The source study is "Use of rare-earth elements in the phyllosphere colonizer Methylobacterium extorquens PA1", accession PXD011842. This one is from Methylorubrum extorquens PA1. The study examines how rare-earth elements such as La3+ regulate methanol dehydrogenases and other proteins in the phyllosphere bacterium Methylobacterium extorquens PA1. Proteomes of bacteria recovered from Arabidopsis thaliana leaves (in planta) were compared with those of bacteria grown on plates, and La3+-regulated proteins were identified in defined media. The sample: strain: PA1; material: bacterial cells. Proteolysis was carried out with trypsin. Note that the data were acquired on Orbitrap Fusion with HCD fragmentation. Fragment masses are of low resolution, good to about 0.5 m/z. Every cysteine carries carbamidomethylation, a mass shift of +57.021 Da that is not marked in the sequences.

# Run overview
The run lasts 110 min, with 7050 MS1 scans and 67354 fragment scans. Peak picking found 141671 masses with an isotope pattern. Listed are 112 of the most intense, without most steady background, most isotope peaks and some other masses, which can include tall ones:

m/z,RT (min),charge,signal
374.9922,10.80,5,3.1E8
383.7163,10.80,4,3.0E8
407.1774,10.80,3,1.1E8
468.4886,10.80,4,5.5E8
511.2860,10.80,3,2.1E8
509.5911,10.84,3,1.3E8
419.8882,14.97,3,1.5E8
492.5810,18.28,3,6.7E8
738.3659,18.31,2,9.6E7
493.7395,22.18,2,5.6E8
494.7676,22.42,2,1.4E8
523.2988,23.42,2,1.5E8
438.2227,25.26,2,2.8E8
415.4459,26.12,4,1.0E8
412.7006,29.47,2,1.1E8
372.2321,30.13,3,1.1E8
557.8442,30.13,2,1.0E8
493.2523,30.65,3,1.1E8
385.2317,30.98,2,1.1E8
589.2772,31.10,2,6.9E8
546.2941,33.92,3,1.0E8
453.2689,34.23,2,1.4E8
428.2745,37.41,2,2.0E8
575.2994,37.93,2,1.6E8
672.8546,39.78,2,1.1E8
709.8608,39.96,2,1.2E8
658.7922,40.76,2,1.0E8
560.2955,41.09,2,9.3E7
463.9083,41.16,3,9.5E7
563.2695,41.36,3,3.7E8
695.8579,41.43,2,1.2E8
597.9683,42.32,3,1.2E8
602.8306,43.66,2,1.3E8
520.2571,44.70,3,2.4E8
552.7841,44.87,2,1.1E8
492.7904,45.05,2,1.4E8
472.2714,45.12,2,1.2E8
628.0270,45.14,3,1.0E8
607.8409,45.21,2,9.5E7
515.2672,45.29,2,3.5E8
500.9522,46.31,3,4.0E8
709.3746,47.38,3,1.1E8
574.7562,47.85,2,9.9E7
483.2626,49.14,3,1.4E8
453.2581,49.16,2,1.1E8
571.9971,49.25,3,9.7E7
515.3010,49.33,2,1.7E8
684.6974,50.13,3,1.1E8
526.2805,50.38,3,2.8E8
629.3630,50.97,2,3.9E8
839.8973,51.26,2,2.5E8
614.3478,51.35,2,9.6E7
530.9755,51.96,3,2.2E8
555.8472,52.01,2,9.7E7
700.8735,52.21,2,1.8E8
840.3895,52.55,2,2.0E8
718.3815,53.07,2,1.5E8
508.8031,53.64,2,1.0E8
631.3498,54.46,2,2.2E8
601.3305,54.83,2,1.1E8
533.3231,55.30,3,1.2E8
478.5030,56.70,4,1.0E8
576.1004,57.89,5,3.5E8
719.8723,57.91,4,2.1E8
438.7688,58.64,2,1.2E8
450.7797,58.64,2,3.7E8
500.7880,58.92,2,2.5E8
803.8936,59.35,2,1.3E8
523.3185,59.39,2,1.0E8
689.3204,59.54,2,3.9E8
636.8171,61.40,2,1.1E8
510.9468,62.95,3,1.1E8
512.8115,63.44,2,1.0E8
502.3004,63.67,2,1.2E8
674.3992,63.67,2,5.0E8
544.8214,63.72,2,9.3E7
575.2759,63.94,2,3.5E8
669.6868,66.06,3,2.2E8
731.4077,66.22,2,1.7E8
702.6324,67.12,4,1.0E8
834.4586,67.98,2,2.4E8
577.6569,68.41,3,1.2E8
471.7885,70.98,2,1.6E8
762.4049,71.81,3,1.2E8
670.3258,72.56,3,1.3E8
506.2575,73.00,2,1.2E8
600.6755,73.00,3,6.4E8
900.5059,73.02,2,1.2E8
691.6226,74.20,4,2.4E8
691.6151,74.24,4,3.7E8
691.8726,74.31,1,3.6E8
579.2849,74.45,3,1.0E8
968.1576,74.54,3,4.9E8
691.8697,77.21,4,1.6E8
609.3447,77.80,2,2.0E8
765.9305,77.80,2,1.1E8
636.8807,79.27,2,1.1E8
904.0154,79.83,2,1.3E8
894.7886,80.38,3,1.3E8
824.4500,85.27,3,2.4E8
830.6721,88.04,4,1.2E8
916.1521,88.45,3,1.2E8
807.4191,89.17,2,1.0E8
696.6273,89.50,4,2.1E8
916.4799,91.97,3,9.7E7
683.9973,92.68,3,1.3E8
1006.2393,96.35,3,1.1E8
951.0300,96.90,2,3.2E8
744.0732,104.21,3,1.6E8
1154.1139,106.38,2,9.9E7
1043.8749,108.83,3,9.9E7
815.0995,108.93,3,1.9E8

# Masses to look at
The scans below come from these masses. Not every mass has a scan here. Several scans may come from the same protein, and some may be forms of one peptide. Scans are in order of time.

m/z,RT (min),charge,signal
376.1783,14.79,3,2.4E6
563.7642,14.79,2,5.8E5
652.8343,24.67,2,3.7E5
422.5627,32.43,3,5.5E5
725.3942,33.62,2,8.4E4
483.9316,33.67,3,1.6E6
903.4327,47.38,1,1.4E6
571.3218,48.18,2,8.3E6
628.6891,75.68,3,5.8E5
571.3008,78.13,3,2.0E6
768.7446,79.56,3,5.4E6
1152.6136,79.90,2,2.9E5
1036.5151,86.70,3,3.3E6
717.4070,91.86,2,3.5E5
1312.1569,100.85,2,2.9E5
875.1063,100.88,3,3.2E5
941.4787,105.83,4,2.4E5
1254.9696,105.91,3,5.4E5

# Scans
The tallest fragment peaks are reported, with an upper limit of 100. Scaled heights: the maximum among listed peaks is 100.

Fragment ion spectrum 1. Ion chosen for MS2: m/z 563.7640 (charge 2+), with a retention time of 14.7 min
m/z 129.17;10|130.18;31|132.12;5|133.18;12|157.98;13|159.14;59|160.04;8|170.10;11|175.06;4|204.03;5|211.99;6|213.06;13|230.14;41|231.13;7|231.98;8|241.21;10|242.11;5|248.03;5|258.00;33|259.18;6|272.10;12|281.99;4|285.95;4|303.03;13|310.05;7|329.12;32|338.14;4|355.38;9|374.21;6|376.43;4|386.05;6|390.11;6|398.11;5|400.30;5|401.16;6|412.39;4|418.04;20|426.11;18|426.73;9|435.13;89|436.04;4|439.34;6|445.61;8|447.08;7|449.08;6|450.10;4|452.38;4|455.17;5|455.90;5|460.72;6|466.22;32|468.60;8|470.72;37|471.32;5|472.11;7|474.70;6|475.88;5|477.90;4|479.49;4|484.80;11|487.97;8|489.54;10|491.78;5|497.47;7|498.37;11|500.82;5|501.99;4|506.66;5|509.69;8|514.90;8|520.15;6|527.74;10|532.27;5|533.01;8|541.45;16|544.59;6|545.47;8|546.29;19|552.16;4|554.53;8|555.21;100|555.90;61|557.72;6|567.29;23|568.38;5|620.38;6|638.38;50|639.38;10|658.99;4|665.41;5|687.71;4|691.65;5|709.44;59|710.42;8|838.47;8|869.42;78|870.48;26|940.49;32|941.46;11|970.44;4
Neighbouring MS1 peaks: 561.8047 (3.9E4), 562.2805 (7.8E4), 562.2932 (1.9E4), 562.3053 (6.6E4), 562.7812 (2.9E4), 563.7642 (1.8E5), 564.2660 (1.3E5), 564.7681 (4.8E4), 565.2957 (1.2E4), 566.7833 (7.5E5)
Marked peaks:
m/z 175.06: y1+
m/z 272.10: y2+
m/z 329.12: y3+
m/z 466.22: y4+
m/z 567.29: y5+
m/z 638.38: y6+
m/z 709.44: y7+
m/z 355.38: y7++
m/z 869.42: y8+
m/z 435.13: y8++
m/z 940.49: y9+
m/z 470.72: y9++
m/z 258.00: b2+
m/z 418.04: b3+
m/z 157.98: y1-NH3+
m/z 620.38: y6-H2O+
m/z 230.14: a2+
m/z 390.11: a3+
m/z 555.21: prec-H2O++
m/z 568.38: y5+ iso1
m/z 639.38: y6+ iso1
m/z 710.42: y7+ iso1
m/z 870.48: y8+ iso1
m/z 941.46: y9+ iso1
Putative peptide: WACAATHGPR
ID confidence: 0.99

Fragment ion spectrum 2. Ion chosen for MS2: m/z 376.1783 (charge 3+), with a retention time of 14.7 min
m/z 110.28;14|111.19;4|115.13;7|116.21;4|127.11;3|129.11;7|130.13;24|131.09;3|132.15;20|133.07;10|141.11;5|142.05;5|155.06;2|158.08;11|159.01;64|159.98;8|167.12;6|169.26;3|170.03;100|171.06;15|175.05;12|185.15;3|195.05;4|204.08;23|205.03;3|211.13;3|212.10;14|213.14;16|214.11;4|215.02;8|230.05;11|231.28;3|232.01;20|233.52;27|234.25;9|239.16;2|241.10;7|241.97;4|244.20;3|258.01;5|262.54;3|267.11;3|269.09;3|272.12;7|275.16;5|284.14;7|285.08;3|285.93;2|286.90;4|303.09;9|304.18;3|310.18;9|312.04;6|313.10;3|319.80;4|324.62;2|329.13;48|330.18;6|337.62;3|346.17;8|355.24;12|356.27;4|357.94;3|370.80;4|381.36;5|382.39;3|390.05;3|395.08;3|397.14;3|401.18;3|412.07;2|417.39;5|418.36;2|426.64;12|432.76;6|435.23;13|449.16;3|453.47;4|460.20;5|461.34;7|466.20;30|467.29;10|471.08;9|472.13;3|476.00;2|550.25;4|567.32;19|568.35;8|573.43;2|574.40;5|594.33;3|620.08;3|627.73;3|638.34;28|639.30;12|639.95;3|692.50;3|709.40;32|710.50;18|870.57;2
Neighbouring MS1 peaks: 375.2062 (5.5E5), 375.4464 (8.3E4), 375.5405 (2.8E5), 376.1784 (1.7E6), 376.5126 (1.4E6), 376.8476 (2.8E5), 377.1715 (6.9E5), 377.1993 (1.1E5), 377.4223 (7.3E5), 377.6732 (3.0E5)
The same neutral mass as scan 1, in a different charge state and at about the same time. Shared peaks include scan 1's y2+, y3+, y4+, y5+, y6+, y7+, y7++ and y8++.
Marked peaks:
m/z 175.05: y1+
m/z 272.12: y2+
m/z 329.13: y3+
m/z 466.20: y4+
m/z 233.52: y4++
m/z 567.32: y5+
m/z 638.34: y6+
m/z 709.40: y7+
m/z 355.24: y7++
m/z 435.23: y8++
m/z 258.01: b2+
m/z 158.08: y1-NH3+
m/z 346.17: y7-H2O++
m/z 230.05: a2+
m/z 471.08: b4-H2O+ or y9++
m/z 159.01: immonium W
m/z 467.29: y4+ iso1
m/z 568.35: y5+ iso1
m/z 639.30: y6+ iso1
m/z 710.50: y7+ iso1
Putative peptide: WACAATHGPR
ID confidence: 0.99

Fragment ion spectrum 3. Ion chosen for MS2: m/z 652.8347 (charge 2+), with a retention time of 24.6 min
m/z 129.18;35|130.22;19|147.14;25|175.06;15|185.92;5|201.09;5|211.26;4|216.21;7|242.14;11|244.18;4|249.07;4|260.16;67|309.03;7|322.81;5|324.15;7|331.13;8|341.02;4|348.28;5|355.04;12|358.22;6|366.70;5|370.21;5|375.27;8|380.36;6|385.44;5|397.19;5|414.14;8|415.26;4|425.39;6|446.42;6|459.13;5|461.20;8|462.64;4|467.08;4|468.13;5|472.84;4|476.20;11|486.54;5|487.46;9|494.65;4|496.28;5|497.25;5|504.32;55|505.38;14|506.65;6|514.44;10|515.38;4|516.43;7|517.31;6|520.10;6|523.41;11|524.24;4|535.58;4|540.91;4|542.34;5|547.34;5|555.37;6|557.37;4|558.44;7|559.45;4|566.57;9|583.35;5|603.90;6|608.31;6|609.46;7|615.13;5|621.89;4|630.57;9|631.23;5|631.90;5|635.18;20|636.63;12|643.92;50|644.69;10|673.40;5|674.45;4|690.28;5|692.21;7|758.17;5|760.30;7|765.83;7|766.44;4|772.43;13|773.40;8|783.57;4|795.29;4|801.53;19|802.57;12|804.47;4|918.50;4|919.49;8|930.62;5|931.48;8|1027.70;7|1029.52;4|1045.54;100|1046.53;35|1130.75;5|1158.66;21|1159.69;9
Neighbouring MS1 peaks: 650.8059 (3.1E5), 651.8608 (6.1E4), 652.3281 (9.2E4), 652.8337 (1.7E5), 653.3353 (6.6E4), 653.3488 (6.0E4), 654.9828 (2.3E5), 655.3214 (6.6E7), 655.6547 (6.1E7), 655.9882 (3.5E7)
Marked peaks:
m/z 147.14: y1+
m/z 260.16: y2+
m/z 801.53: y8+
m/z 504.32: b4+
m/z 772.43: b7+
m/z 1045.54: b10+
m/z 523.41: b10++
m/z 1158.66: b11+
m/z 129.18: y1-H2O+
m/z 242.14: y2-H2O+
m/z 211.26: b2-NH3+
m/z 583.35: b5-H2O+
m/z 375.27: y3+ or b3+
m/z 476.20: y4+ or a4+
m/z 643.92: prec-H2O++
m/z 505.38: b4+ iso1
m/z 773.40: b7+ iso1
m/z 802.57: y8+ iso1
m/z 1046.53: b10+ iso1
m/z 1159.69: b11+ iso1
Putative peptide: ARFEPGNGTDLK
ID confidence: 0.99

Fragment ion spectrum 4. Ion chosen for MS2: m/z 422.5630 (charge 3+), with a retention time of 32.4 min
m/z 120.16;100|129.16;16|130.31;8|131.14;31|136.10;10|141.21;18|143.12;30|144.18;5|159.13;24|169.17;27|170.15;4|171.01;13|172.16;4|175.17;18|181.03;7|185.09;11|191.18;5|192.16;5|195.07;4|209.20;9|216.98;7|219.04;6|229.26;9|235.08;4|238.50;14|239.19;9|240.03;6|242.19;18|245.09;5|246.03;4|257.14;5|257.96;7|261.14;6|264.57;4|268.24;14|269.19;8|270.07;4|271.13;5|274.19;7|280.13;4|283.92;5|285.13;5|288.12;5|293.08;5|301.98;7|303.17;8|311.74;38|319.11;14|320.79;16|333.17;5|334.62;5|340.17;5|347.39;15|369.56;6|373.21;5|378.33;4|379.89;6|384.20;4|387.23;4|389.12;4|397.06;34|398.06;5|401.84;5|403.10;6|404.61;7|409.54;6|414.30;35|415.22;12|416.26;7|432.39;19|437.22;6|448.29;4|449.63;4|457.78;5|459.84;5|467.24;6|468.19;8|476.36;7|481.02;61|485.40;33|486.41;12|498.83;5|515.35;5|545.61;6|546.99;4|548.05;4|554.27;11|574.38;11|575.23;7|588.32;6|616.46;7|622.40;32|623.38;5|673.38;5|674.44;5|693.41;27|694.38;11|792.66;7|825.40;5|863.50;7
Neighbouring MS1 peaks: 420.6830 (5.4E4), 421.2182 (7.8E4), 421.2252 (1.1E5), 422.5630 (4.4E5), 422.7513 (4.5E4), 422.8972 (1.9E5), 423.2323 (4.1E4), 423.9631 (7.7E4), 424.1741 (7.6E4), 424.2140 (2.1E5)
Marked peaks:
m/z 175.17: y1+
m/z 414.30: y4+
m/z 485.40: y5+
m/z 622.40: y6+
m/z 311.74: y6++
m/z 693.41: y7+
m/z 347.39: y7++
m/z 397.06: y8++
m/z 863.50: y9+
m/z 432.39: y9++
m/z 481.02: y10++
m/z 554.27: y11++
m/z 159.13: b2+
m/z 131.14: a2+
m/z 120.16: immonium F
m/z 415.22: y4+ iso1
m/z 486.41: y5+ iso1
m/z 623.38: y6+ iso1
m/z 694.38: y7+ iso1
Putative peptide: SAFPAVAHAPAAR
ID confidence: 0.99

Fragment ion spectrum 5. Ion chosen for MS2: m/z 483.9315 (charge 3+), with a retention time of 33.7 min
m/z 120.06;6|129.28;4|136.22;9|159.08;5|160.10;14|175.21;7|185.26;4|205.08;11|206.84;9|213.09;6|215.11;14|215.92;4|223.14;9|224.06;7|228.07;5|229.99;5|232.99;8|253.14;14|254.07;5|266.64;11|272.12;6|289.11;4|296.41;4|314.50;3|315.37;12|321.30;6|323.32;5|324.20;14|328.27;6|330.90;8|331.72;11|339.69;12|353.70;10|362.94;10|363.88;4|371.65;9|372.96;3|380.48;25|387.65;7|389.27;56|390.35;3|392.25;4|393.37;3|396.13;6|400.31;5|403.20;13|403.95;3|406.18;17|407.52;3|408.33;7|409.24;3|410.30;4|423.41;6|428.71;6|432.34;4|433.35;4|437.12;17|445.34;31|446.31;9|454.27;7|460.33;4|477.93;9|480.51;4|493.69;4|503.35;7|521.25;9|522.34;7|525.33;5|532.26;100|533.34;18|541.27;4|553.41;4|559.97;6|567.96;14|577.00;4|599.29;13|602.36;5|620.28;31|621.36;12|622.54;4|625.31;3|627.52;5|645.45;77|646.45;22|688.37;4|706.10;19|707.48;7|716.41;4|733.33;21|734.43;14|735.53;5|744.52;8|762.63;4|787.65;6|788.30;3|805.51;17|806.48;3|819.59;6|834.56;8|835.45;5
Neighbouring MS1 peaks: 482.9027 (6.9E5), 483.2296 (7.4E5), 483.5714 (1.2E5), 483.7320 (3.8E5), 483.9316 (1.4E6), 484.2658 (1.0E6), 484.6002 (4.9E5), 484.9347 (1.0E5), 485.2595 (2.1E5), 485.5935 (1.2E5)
Marked peaks:
m/z 175.21: y1+
m/z 445.34: y4+
m/z 223.14: y4++
m/z 532.26: y5+
m/z 645.45: y6+
m/z 744.52: y7+
m/z 599.29: y11++
m/z 253.14: b2+
m/z 353.70: b6++
m/z 805.51: b7+
m/z 403.20: b7++
m/z 446.31: y4+ iso1
m/z 533.34: y5+ iso1
m/z 646.45: y6+ iso1
m/z 806.48: b7+ iso1
Putative peptide: DHKPDLVLSGVNR
ID confidence: 0.99

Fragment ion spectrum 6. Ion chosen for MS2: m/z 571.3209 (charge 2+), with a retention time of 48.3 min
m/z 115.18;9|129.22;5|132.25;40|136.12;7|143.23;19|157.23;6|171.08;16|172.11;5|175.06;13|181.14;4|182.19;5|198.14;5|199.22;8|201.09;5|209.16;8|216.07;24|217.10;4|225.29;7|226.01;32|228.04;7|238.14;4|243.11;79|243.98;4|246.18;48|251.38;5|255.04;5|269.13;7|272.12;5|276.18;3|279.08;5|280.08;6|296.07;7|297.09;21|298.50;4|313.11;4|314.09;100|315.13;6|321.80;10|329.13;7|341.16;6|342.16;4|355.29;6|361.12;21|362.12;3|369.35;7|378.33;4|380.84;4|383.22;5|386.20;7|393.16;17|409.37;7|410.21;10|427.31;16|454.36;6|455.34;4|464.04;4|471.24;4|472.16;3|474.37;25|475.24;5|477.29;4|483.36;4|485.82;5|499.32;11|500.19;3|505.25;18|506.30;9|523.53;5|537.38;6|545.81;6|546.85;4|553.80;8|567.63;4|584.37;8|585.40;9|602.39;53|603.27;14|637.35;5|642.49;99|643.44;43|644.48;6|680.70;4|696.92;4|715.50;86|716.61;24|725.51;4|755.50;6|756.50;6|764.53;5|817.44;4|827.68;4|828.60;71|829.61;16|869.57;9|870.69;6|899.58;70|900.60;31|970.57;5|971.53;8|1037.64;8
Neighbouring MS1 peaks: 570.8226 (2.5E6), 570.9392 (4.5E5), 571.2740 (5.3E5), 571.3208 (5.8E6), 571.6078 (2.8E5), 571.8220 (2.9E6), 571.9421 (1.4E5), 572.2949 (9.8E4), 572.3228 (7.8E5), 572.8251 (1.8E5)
Marked peaks:
m/z 175.06: y1+
m/z 246.18: y2+
m/z 361.12: y3+
m/z 474.37: y4+
m/z 602.39: y5+
m/z 715.50: y6+
m/z 828.60: y7+
m/z 899.58: y8+
m/z 243.11: b2+
m/z 314.09: b3+
m/z 427.31: b4+
m/z 584.37: y5-H2O+
m/z 585.40: y5-NH3+
m/z 297.09: b3-NH3+
m/z 410.21: b4-NH3+
m/z 764.53: b7-NH3+
m/z 362.12: y3+ iso1
m/z 475.24: y4+ iso1
m/z 603.27: y5+ iso1
m/z 716.61: y6+ iso1
m/z 829.61: y7+ iso1
m/z 900.60: y8+ iso1
Putative peptide: NQALLQIDAR
ID confidence: 0.99

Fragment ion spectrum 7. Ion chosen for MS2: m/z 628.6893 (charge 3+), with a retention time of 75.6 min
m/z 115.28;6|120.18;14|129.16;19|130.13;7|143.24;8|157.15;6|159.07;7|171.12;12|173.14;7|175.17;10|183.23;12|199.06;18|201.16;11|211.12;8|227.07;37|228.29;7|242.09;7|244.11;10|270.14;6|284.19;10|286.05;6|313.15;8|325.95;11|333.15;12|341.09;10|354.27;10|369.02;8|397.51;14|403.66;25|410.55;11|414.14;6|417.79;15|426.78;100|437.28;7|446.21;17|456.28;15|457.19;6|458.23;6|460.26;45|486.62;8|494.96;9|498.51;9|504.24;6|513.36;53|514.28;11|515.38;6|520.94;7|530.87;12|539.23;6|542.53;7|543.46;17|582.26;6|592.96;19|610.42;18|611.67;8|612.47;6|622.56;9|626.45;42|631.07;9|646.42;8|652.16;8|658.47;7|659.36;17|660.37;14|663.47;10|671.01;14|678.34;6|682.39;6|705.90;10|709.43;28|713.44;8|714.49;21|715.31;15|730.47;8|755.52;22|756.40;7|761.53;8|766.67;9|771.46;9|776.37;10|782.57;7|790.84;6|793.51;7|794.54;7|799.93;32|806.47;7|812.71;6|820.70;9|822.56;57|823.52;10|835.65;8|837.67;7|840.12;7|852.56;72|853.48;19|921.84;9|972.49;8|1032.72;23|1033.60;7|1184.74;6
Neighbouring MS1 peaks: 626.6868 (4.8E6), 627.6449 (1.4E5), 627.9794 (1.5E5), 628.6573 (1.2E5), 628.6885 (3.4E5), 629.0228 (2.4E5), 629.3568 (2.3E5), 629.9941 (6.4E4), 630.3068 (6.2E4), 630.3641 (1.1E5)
Marked peaks:
m/z 175.17: y1+
m/z 456.28: y4+
m/z 513.36: y5+
m/z 626.45: y6+
m/z 755.52: y7+
m/z 852.56: y8+
m/z 426.78: y8++
m/z 129.16: b2+
m/z 242.09: b3+
m/z 539.23: b5+
m/z 610.42: b6+
m/z 709.43: b7+
m/z 460.26: b9++
m/z 1032.72: b10+
m/z 157.15: y1-H2O+
m/z 705.90: b14-H2O++
m/z 457.19: y4+ iso1
m/z 514.28: y5+ iso1
m/z 756.40: y7+ iso1
m/z 853.48: y8+ iso1
m/z 1033.60: b10+ iso1
Putative peptide: AGLCHAVLPLPEIGPALR
ID confidence: 0.99

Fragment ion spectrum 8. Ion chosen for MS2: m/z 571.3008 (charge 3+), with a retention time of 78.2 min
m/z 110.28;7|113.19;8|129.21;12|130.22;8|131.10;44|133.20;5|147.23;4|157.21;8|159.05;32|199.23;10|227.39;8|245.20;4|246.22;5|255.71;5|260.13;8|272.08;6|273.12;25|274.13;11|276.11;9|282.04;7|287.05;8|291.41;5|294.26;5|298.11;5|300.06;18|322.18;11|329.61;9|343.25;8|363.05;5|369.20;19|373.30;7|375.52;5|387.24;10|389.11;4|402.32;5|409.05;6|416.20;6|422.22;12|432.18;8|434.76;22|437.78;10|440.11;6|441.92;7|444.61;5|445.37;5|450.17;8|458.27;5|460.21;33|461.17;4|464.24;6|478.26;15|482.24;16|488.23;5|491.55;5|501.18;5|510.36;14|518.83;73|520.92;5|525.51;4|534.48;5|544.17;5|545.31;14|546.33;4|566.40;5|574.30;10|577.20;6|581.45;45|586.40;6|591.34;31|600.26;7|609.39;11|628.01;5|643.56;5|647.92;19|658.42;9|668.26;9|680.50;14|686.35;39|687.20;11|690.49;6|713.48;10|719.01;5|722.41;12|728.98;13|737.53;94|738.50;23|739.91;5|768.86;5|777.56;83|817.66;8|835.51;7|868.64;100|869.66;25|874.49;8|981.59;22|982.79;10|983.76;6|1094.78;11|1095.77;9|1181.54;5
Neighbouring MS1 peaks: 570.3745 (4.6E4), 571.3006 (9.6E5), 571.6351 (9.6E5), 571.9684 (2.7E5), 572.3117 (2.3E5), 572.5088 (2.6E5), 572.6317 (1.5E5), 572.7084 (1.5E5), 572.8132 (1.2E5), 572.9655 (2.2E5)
Marked peaks:
m/z 147.23: y1+
m/z 373.30: y3+
m/z 510.36: y4+
m/z 255.71: y4++
m/z 581.45: y5+
m/z 680.50: y6+
m/z 737.53: y7+
m/z 369.20: y7++
m/z 868.64: y8+
m/z 434.76: y8++
m/z 981.59: y9+
m/z 491.55: y9++
m/z 1094.78: y10+
m/z 628.01: y11++
m/z 728.98: y13++
m/z 777.56: y14++
m/z 518.83: y14+++
m/z 159.05: b2+
m/z 343.25: b4+
m/z 458.27: b5+
m/z 488.23: b9++
m/z 566.40: b11++
m/z 600.26: b6-H2O+
m/z 131.10: a2+
m/z 738.50: y7+ iso1
m/z 869.66: y8+ iso1
m/z 982.79: y9+ iso1
m/z 1095.77: y10+ iso1
Putative peptide: GTPSDCIIMGVAHILK
ID confidence: 0.99

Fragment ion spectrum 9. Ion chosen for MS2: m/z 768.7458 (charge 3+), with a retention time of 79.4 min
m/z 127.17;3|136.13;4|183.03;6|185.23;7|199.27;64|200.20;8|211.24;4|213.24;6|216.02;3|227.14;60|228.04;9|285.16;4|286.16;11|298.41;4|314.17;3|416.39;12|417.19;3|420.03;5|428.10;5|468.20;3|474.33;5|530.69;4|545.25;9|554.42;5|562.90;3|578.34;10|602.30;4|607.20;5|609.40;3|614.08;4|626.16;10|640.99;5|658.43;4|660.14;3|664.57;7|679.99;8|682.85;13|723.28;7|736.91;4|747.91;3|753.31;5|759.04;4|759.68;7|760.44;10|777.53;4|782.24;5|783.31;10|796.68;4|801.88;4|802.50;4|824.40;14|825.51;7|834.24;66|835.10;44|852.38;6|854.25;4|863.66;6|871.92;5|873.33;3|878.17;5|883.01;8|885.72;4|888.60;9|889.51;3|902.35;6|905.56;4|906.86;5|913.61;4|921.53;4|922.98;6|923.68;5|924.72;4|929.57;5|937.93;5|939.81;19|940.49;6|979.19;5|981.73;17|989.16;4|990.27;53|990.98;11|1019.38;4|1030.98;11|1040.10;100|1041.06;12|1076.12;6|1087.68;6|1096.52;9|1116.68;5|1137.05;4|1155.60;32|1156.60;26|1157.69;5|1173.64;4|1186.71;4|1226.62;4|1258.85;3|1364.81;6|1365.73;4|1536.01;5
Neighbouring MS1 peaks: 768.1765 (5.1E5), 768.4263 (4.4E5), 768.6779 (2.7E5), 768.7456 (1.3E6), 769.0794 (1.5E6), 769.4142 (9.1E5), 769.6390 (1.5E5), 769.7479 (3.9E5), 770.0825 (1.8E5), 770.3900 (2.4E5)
Marked peaks:
m/z 416.39: y4+
m/z 545.25: y5+
m/z 658.43: y6+
m/z 888.60: y8+
m/z 1155.60: y11+
m/z 578.34: y11++
m/z 1226.62: y12+
m/z 682.85: y13++
m/z 939.81: y18++
m/z 990.27: y19++
m/z 1096.52: y21++
m/z 227.14: b2+
m/z 824.40: b16++
m/z 753.31: b7-H2O+
m/z 199.27: a2+
m/z 1030.98: y20-NH3++ or y20-H2O++
m/z 417.19: y4+ iso1
m/z 889.51: y8+ iso1
m/z 1156.60: y11+ iso1
Putative peptide: ILVTNDDGIHAPGLETLEGIAR
ID confidence: 0.99

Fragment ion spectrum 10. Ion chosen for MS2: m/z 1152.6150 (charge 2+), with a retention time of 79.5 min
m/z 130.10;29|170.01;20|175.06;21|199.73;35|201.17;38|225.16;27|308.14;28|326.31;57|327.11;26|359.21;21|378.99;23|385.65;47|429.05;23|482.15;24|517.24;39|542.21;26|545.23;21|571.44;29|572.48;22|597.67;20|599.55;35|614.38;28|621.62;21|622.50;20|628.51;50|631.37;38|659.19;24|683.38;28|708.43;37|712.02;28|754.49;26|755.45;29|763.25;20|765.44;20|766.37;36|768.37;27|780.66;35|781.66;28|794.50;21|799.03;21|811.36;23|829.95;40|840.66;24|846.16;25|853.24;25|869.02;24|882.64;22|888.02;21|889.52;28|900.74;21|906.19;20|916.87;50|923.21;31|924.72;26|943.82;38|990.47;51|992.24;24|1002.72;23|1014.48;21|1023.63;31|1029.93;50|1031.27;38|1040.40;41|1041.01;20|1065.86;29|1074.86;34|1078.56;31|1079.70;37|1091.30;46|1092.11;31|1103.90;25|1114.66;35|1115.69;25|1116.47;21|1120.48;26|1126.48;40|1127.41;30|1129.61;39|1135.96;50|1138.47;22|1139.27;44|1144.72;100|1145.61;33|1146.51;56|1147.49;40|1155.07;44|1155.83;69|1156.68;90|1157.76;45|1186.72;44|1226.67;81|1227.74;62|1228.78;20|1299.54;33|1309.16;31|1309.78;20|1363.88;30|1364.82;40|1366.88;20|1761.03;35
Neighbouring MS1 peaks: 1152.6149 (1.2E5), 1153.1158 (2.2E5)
The same neutral mass as scan 9, at another charge and at about the same time. The peaks in common include that scan's y5+, y11+ and y12+.
Marked peaks:
m/z 175.06: y1+
m/z 359.21: y3+
m/z 545.23: y5+
m/z 1155.83: y11+
m/z 1226.67: y12+
m/z 1363.88: y13+
m/z 882.64: y17++
m/z 326.31: b3+
m/z 1078.56: b10+
m/z 1065.86: b21++
m/z 308.14: b3-H2O+
m/z 754.49: b7-NH3+
m/z 811.36: b8-NH3+
m/z 1227.74: y12+ iso1
Putative peptide: ILVTNDDGIHAPGLETLEGIAR
ID confidence: 0.90

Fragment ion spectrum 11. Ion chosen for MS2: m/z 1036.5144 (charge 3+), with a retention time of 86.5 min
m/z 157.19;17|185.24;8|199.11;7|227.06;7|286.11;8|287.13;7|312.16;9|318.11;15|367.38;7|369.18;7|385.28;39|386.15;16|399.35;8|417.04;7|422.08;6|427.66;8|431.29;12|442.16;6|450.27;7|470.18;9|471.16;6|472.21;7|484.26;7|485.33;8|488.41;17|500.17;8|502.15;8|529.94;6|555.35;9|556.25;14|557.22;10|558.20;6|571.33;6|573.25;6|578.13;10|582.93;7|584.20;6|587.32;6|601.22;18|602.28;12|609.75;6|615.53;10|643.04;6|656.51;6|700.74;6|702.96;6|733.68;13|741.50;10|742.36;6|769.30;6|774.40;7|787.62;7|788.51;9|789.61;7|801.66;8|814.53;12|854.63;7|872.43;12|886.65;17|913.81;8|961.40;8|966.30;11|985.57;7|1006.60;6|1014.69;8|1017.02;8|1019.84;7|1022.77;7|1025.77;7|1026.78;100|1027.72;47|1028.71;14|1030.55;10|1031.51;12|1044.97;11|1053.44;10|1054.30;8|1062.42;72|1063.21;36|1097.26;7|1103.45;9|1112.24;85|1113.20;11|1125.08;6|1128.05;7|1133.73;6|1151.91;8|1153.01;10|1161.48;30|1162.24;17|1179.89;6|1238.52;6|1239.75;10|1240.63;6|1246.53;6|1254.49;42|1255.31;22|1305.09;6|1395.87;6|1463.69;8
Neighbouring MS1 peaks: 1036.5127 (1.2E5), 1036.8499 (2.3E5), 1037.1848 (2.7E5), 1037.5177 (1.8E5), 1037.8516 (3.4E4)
Marked peaks:
m/z 385.28: y3+
m/z 814.53: y7+
m/z 1014.69: y9+
m/z 1026.78: y19++
m/z 1062.42: y20++
m/z 1161.48: y22++
m/z 1254.49: y23++
m/z 185.24: b2+
m/z 502.15: b5+
m/z 601.22: b6+
m/z 985.57: b9+
m/z 367.38: y3-H2O+
m/z 1133.73: y10-H2O+
m/z 369.18: b4-H2O+
m/z 484.26: b5-H2O+
m/z 769.30: b7-H2O+
m/z 157.19: a2+ or y1-H2O+
m/z 741.50: y14++ or y21+++
m/z 1030.55: prec-H2O+++
Putative peptide: ALSDDVWVVAPETDQSGVSHSLSLNDPLR
ID confidence: 0.99

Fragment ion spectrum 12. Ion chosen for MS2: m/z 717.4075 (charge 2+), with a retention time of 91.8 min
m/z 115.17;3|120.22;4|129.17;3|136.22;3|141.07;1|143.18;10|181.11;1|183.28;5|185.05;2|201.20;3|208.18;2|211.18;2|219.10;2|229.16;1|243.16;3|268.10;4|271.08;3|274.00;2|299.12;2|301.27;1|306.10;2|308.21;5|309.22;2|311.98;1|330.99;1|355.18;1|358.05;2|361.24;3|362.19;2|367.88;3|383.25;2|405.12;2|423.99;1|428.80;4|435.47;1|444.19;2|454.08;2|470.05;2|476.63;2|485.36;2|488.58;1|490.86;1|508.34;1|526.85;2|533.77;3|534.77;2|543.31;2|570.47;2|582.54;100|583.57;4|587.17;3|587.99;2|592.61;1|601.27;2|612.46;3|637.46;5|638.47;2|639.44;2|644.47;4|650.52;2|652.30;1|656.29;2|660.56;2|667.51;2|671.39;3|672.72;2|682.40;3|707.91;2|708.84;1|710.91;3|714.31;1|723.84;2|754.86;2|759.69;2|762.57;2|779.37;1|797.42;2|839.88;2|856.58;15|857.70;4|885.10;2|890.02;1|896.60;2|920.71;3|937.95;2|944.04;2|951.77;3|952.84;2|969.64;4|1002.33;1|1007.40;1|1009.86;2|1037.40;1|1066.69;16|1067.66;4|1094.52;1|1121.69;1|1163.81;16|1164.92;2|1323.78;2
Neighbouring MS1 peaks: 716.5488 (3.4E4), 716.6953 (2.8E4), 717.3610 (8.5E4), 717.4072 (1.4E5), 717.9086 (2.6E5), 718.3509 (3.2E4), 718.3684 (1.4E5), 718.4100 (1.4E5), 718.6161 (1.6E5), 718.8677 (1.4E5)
Marked peaks:
m/z 361.24: y2+
m/z 660.56: y4+
m/z 856.58: y6+
m/z 428.80: y6++
m/z 969.64: y7+
m/z 1066.69: y8+
m/z 1163.81: y9+
m/z 582.54: y9++
m/z 143.18: b2+
m/z 271.08: b3+
m/z 115.17: a2+
m/z 243.16: a3+
m/z 857.70: y6+ iso1
m/z 1067.66: y8+ iso1
m/z 1164.92: y9+ iso1
Putative peptide: AAQPPLPVLWWR
ID confidence: 0.99

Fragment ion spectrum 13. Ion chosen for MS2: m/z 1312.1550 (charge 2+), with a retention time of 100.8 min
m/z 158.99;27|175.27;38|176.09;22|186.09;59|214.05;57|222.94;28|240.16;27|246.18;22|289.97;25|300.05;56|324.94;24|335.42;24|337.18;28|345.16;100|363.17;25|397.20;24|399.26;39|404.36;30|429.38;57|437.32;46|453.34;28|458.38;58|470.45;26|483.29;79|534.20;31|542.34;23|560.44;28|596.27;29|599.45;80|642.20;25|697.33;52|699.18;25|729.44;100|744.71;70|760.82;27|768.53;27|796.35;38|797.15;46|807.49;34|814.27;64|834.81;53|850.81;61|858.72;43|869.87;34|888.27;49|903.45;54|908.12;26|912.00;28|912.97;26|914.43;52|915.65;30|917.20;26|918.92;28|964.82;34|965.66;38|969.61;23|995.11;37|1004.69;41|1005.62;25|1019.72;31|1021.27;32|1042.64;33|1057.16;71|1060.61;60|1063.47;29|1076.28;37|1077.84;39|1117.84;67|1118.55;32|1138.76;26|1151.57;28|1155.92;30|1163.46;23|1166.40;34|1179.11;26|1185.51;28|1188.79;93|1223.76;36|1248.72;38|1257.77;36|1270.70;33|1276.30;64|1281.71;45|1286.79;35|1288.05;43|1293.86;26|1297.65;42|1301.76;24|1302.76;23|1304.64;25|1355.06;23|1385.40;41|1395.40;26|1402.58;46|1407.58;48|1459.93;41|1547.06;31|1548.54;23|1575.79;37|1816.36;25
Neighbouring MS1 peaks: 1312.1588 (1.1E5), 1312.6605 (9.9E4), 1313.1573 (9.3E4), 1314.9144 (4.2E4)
Marked peaks:
m/z 175.27: y1+
m/z 345.16: y3+
m/z 458.38: y4+
m/z 729.44: y7+
m/z 858.72: y8+
m/z 1060.61: y10+
m/z 1117.84: y11+
m/z 1188.79: y12+
m/z 1301.76: y13+
m/z 1402.58: y14+
m/z 1459.93: y15+
m/z 1547.06: y16+
m/z 1077.84: y21++
m/z 186.09: b2+
m/z 300.05: b3+
m/z 399.26: b4+
m/z 470.45: b5+
m/z 599.45: b6+
m/z 914.43: b9+
m/z 453.34: b5-NH3+
m/z 697.33: b7-NH3+
m/z 796.35: b8-NH3+
m/z 1304.64: b13-H2O+
m/z 1302.76: y13+ iso1
Putative peptide: GQNVAEDVTYSGTIAGAMEGTILGIR
ID confidence: 0.99

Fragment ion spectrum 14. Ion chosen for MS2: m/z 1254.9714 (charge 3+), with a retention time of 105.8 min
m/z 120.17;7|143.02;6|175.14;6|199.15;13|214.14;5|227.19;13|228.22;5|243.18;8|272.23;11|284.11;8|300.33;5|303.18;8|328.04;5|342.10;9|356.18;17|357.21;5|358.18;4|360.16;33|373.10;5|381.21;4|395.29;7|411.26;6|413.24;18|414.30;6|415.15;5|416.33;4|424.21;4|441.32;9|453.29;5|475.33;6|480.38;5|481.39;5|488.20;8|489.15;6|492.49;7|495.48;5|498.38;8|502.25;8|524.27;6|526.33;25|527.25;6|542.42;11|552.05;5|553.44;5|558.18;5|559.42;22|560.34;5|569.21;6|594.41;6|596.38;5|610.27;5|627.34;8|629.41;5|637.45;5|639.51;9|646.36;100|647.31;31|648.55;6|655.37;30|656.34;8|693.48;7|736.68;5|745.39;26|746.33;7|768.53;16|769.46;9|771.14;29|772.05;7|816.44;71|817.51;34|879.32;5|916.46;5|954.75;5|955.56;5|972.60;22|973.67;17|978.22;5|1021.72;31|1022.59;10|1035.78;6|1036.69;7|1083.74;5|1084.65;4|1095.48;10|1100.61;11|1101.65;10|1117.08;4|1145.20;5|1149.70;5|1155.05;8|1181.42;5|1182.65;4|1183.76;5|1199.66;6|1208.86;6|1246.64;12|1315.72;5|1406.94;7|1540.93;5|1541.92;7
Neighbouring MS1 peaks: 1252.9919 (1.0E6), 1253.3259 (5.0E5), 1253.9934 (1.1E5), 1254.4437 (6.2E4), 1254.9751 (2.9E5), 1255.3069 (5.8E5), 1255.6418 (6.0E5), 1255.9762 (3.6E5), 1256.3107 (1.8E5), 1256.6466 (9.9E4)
Marked peaks:
m/z 175.14: y1+
m/z 303.18: y2+
m/z 360.16: y3+
m/z 488.20: y4+
m/z 559.42: y5+
m/z 646.36: y6+
m/z 745.39: y7+
m/z 816.44: y8+
m/z 972.60: y10+
m/z 1100.61: y11+
m/z 1199.66: y12+
m/z 1540.93: y15+
m/z 771.14: y15++
m/z 1021.72: y19++
m/z 1095.48: y20++
m/z 227.19: b2+
m/z 356.18: b3+
m/z 526.33: b5+
m/z 639.51: b6+
m/z 768.53: b7+
m/z 199.15: a2+
m/z 441.32: a4+
m/z 498.38: a5+
m/z 120.17: immonium F
m/z 357.21: b3+ iso1
m/z 527.25: b5+ iso1
m/z 560.34: y5+ iso1
m/z 647.31: y6+ iso1
m/z 746.33: y7+ iso1
m/z 769.46: b7+ iso1
m/z 817.51: y8+ iso1
m/z 973.67: y10+ iso1
Putative peptide: ILEIGIEPGILVNVNFPDCEPEDVQGVAVSAQGQR
ID confidence: 0.98

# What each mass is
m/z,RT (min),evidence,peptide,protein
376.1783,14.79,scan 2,WACAATHGPR,surE
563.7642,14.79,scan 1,WACAATHGPR,surE
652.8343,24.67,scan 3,ARFEPGNGTDLK,surE
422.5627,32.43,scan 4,SAFPAVAHAPAAR,cheB
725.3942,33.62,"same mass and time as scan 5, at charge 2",DHKPDLVLSGVNR,surE
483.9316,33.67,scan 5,DHKPDLVLSGVNR,surE
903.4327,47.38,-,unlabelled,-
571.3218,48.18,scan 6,NQALLQIDAR,surE
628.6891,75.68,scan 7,AGLCHAVLPLPEIGPALR,cheB
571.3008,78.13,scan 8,GTPSDCIIMGVAHILK,surE
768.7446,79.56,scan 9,ILVTNDDGIHAPGLETLEGIAR,surE
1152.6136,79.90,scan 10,ILVTNDDGIHAPGLETLEGIAR,surE
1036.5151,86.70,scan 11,ALSDDVWVVAPETDQSGVSHSLSLNDPLR,surE
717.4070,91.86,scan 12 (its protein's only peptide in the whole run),AAQPPLPVLWWR,PIG-L family deacetylase (A0AAX3W8Z1) (rests on one peptide)
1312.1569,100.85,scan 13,GQNVAEDVTYSGTIAGAMEGTILGIR,surE
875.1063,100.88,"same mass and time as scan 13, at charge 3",GQNVAEDVTYSGTIAGAMEGTILGIR,surE
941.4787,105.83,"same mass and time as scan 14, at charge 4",ILEIGIEPGILVNVNFPDCEPEDVQGVAVSAQGQR,surE
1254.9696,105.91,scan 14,ILEIGIEPGILVNVNFPDCEPEDVQGVAVSAQGQR,surE

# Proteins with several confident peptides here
- Scans 1, 2, 3, 5, 6, 8, 9, 10, 11, 13 and 14: 9 peptides of 5'-nucleotidase SurE (surE, A9VY48, Methylorubrum extorquens). These scans cover residues 3-53, 66-120, 138-147, 152-196 and 212-223 of its 254 residues.
- Scans 4 and 7: 2 peptides of Protein-glutamate methylesterase/protein-glutamine glutaminase (cheB, A0AAX3WMK4, Methylorubrum extorquens). These scans cover residues 2-14 and 358-375 of its 382 residues.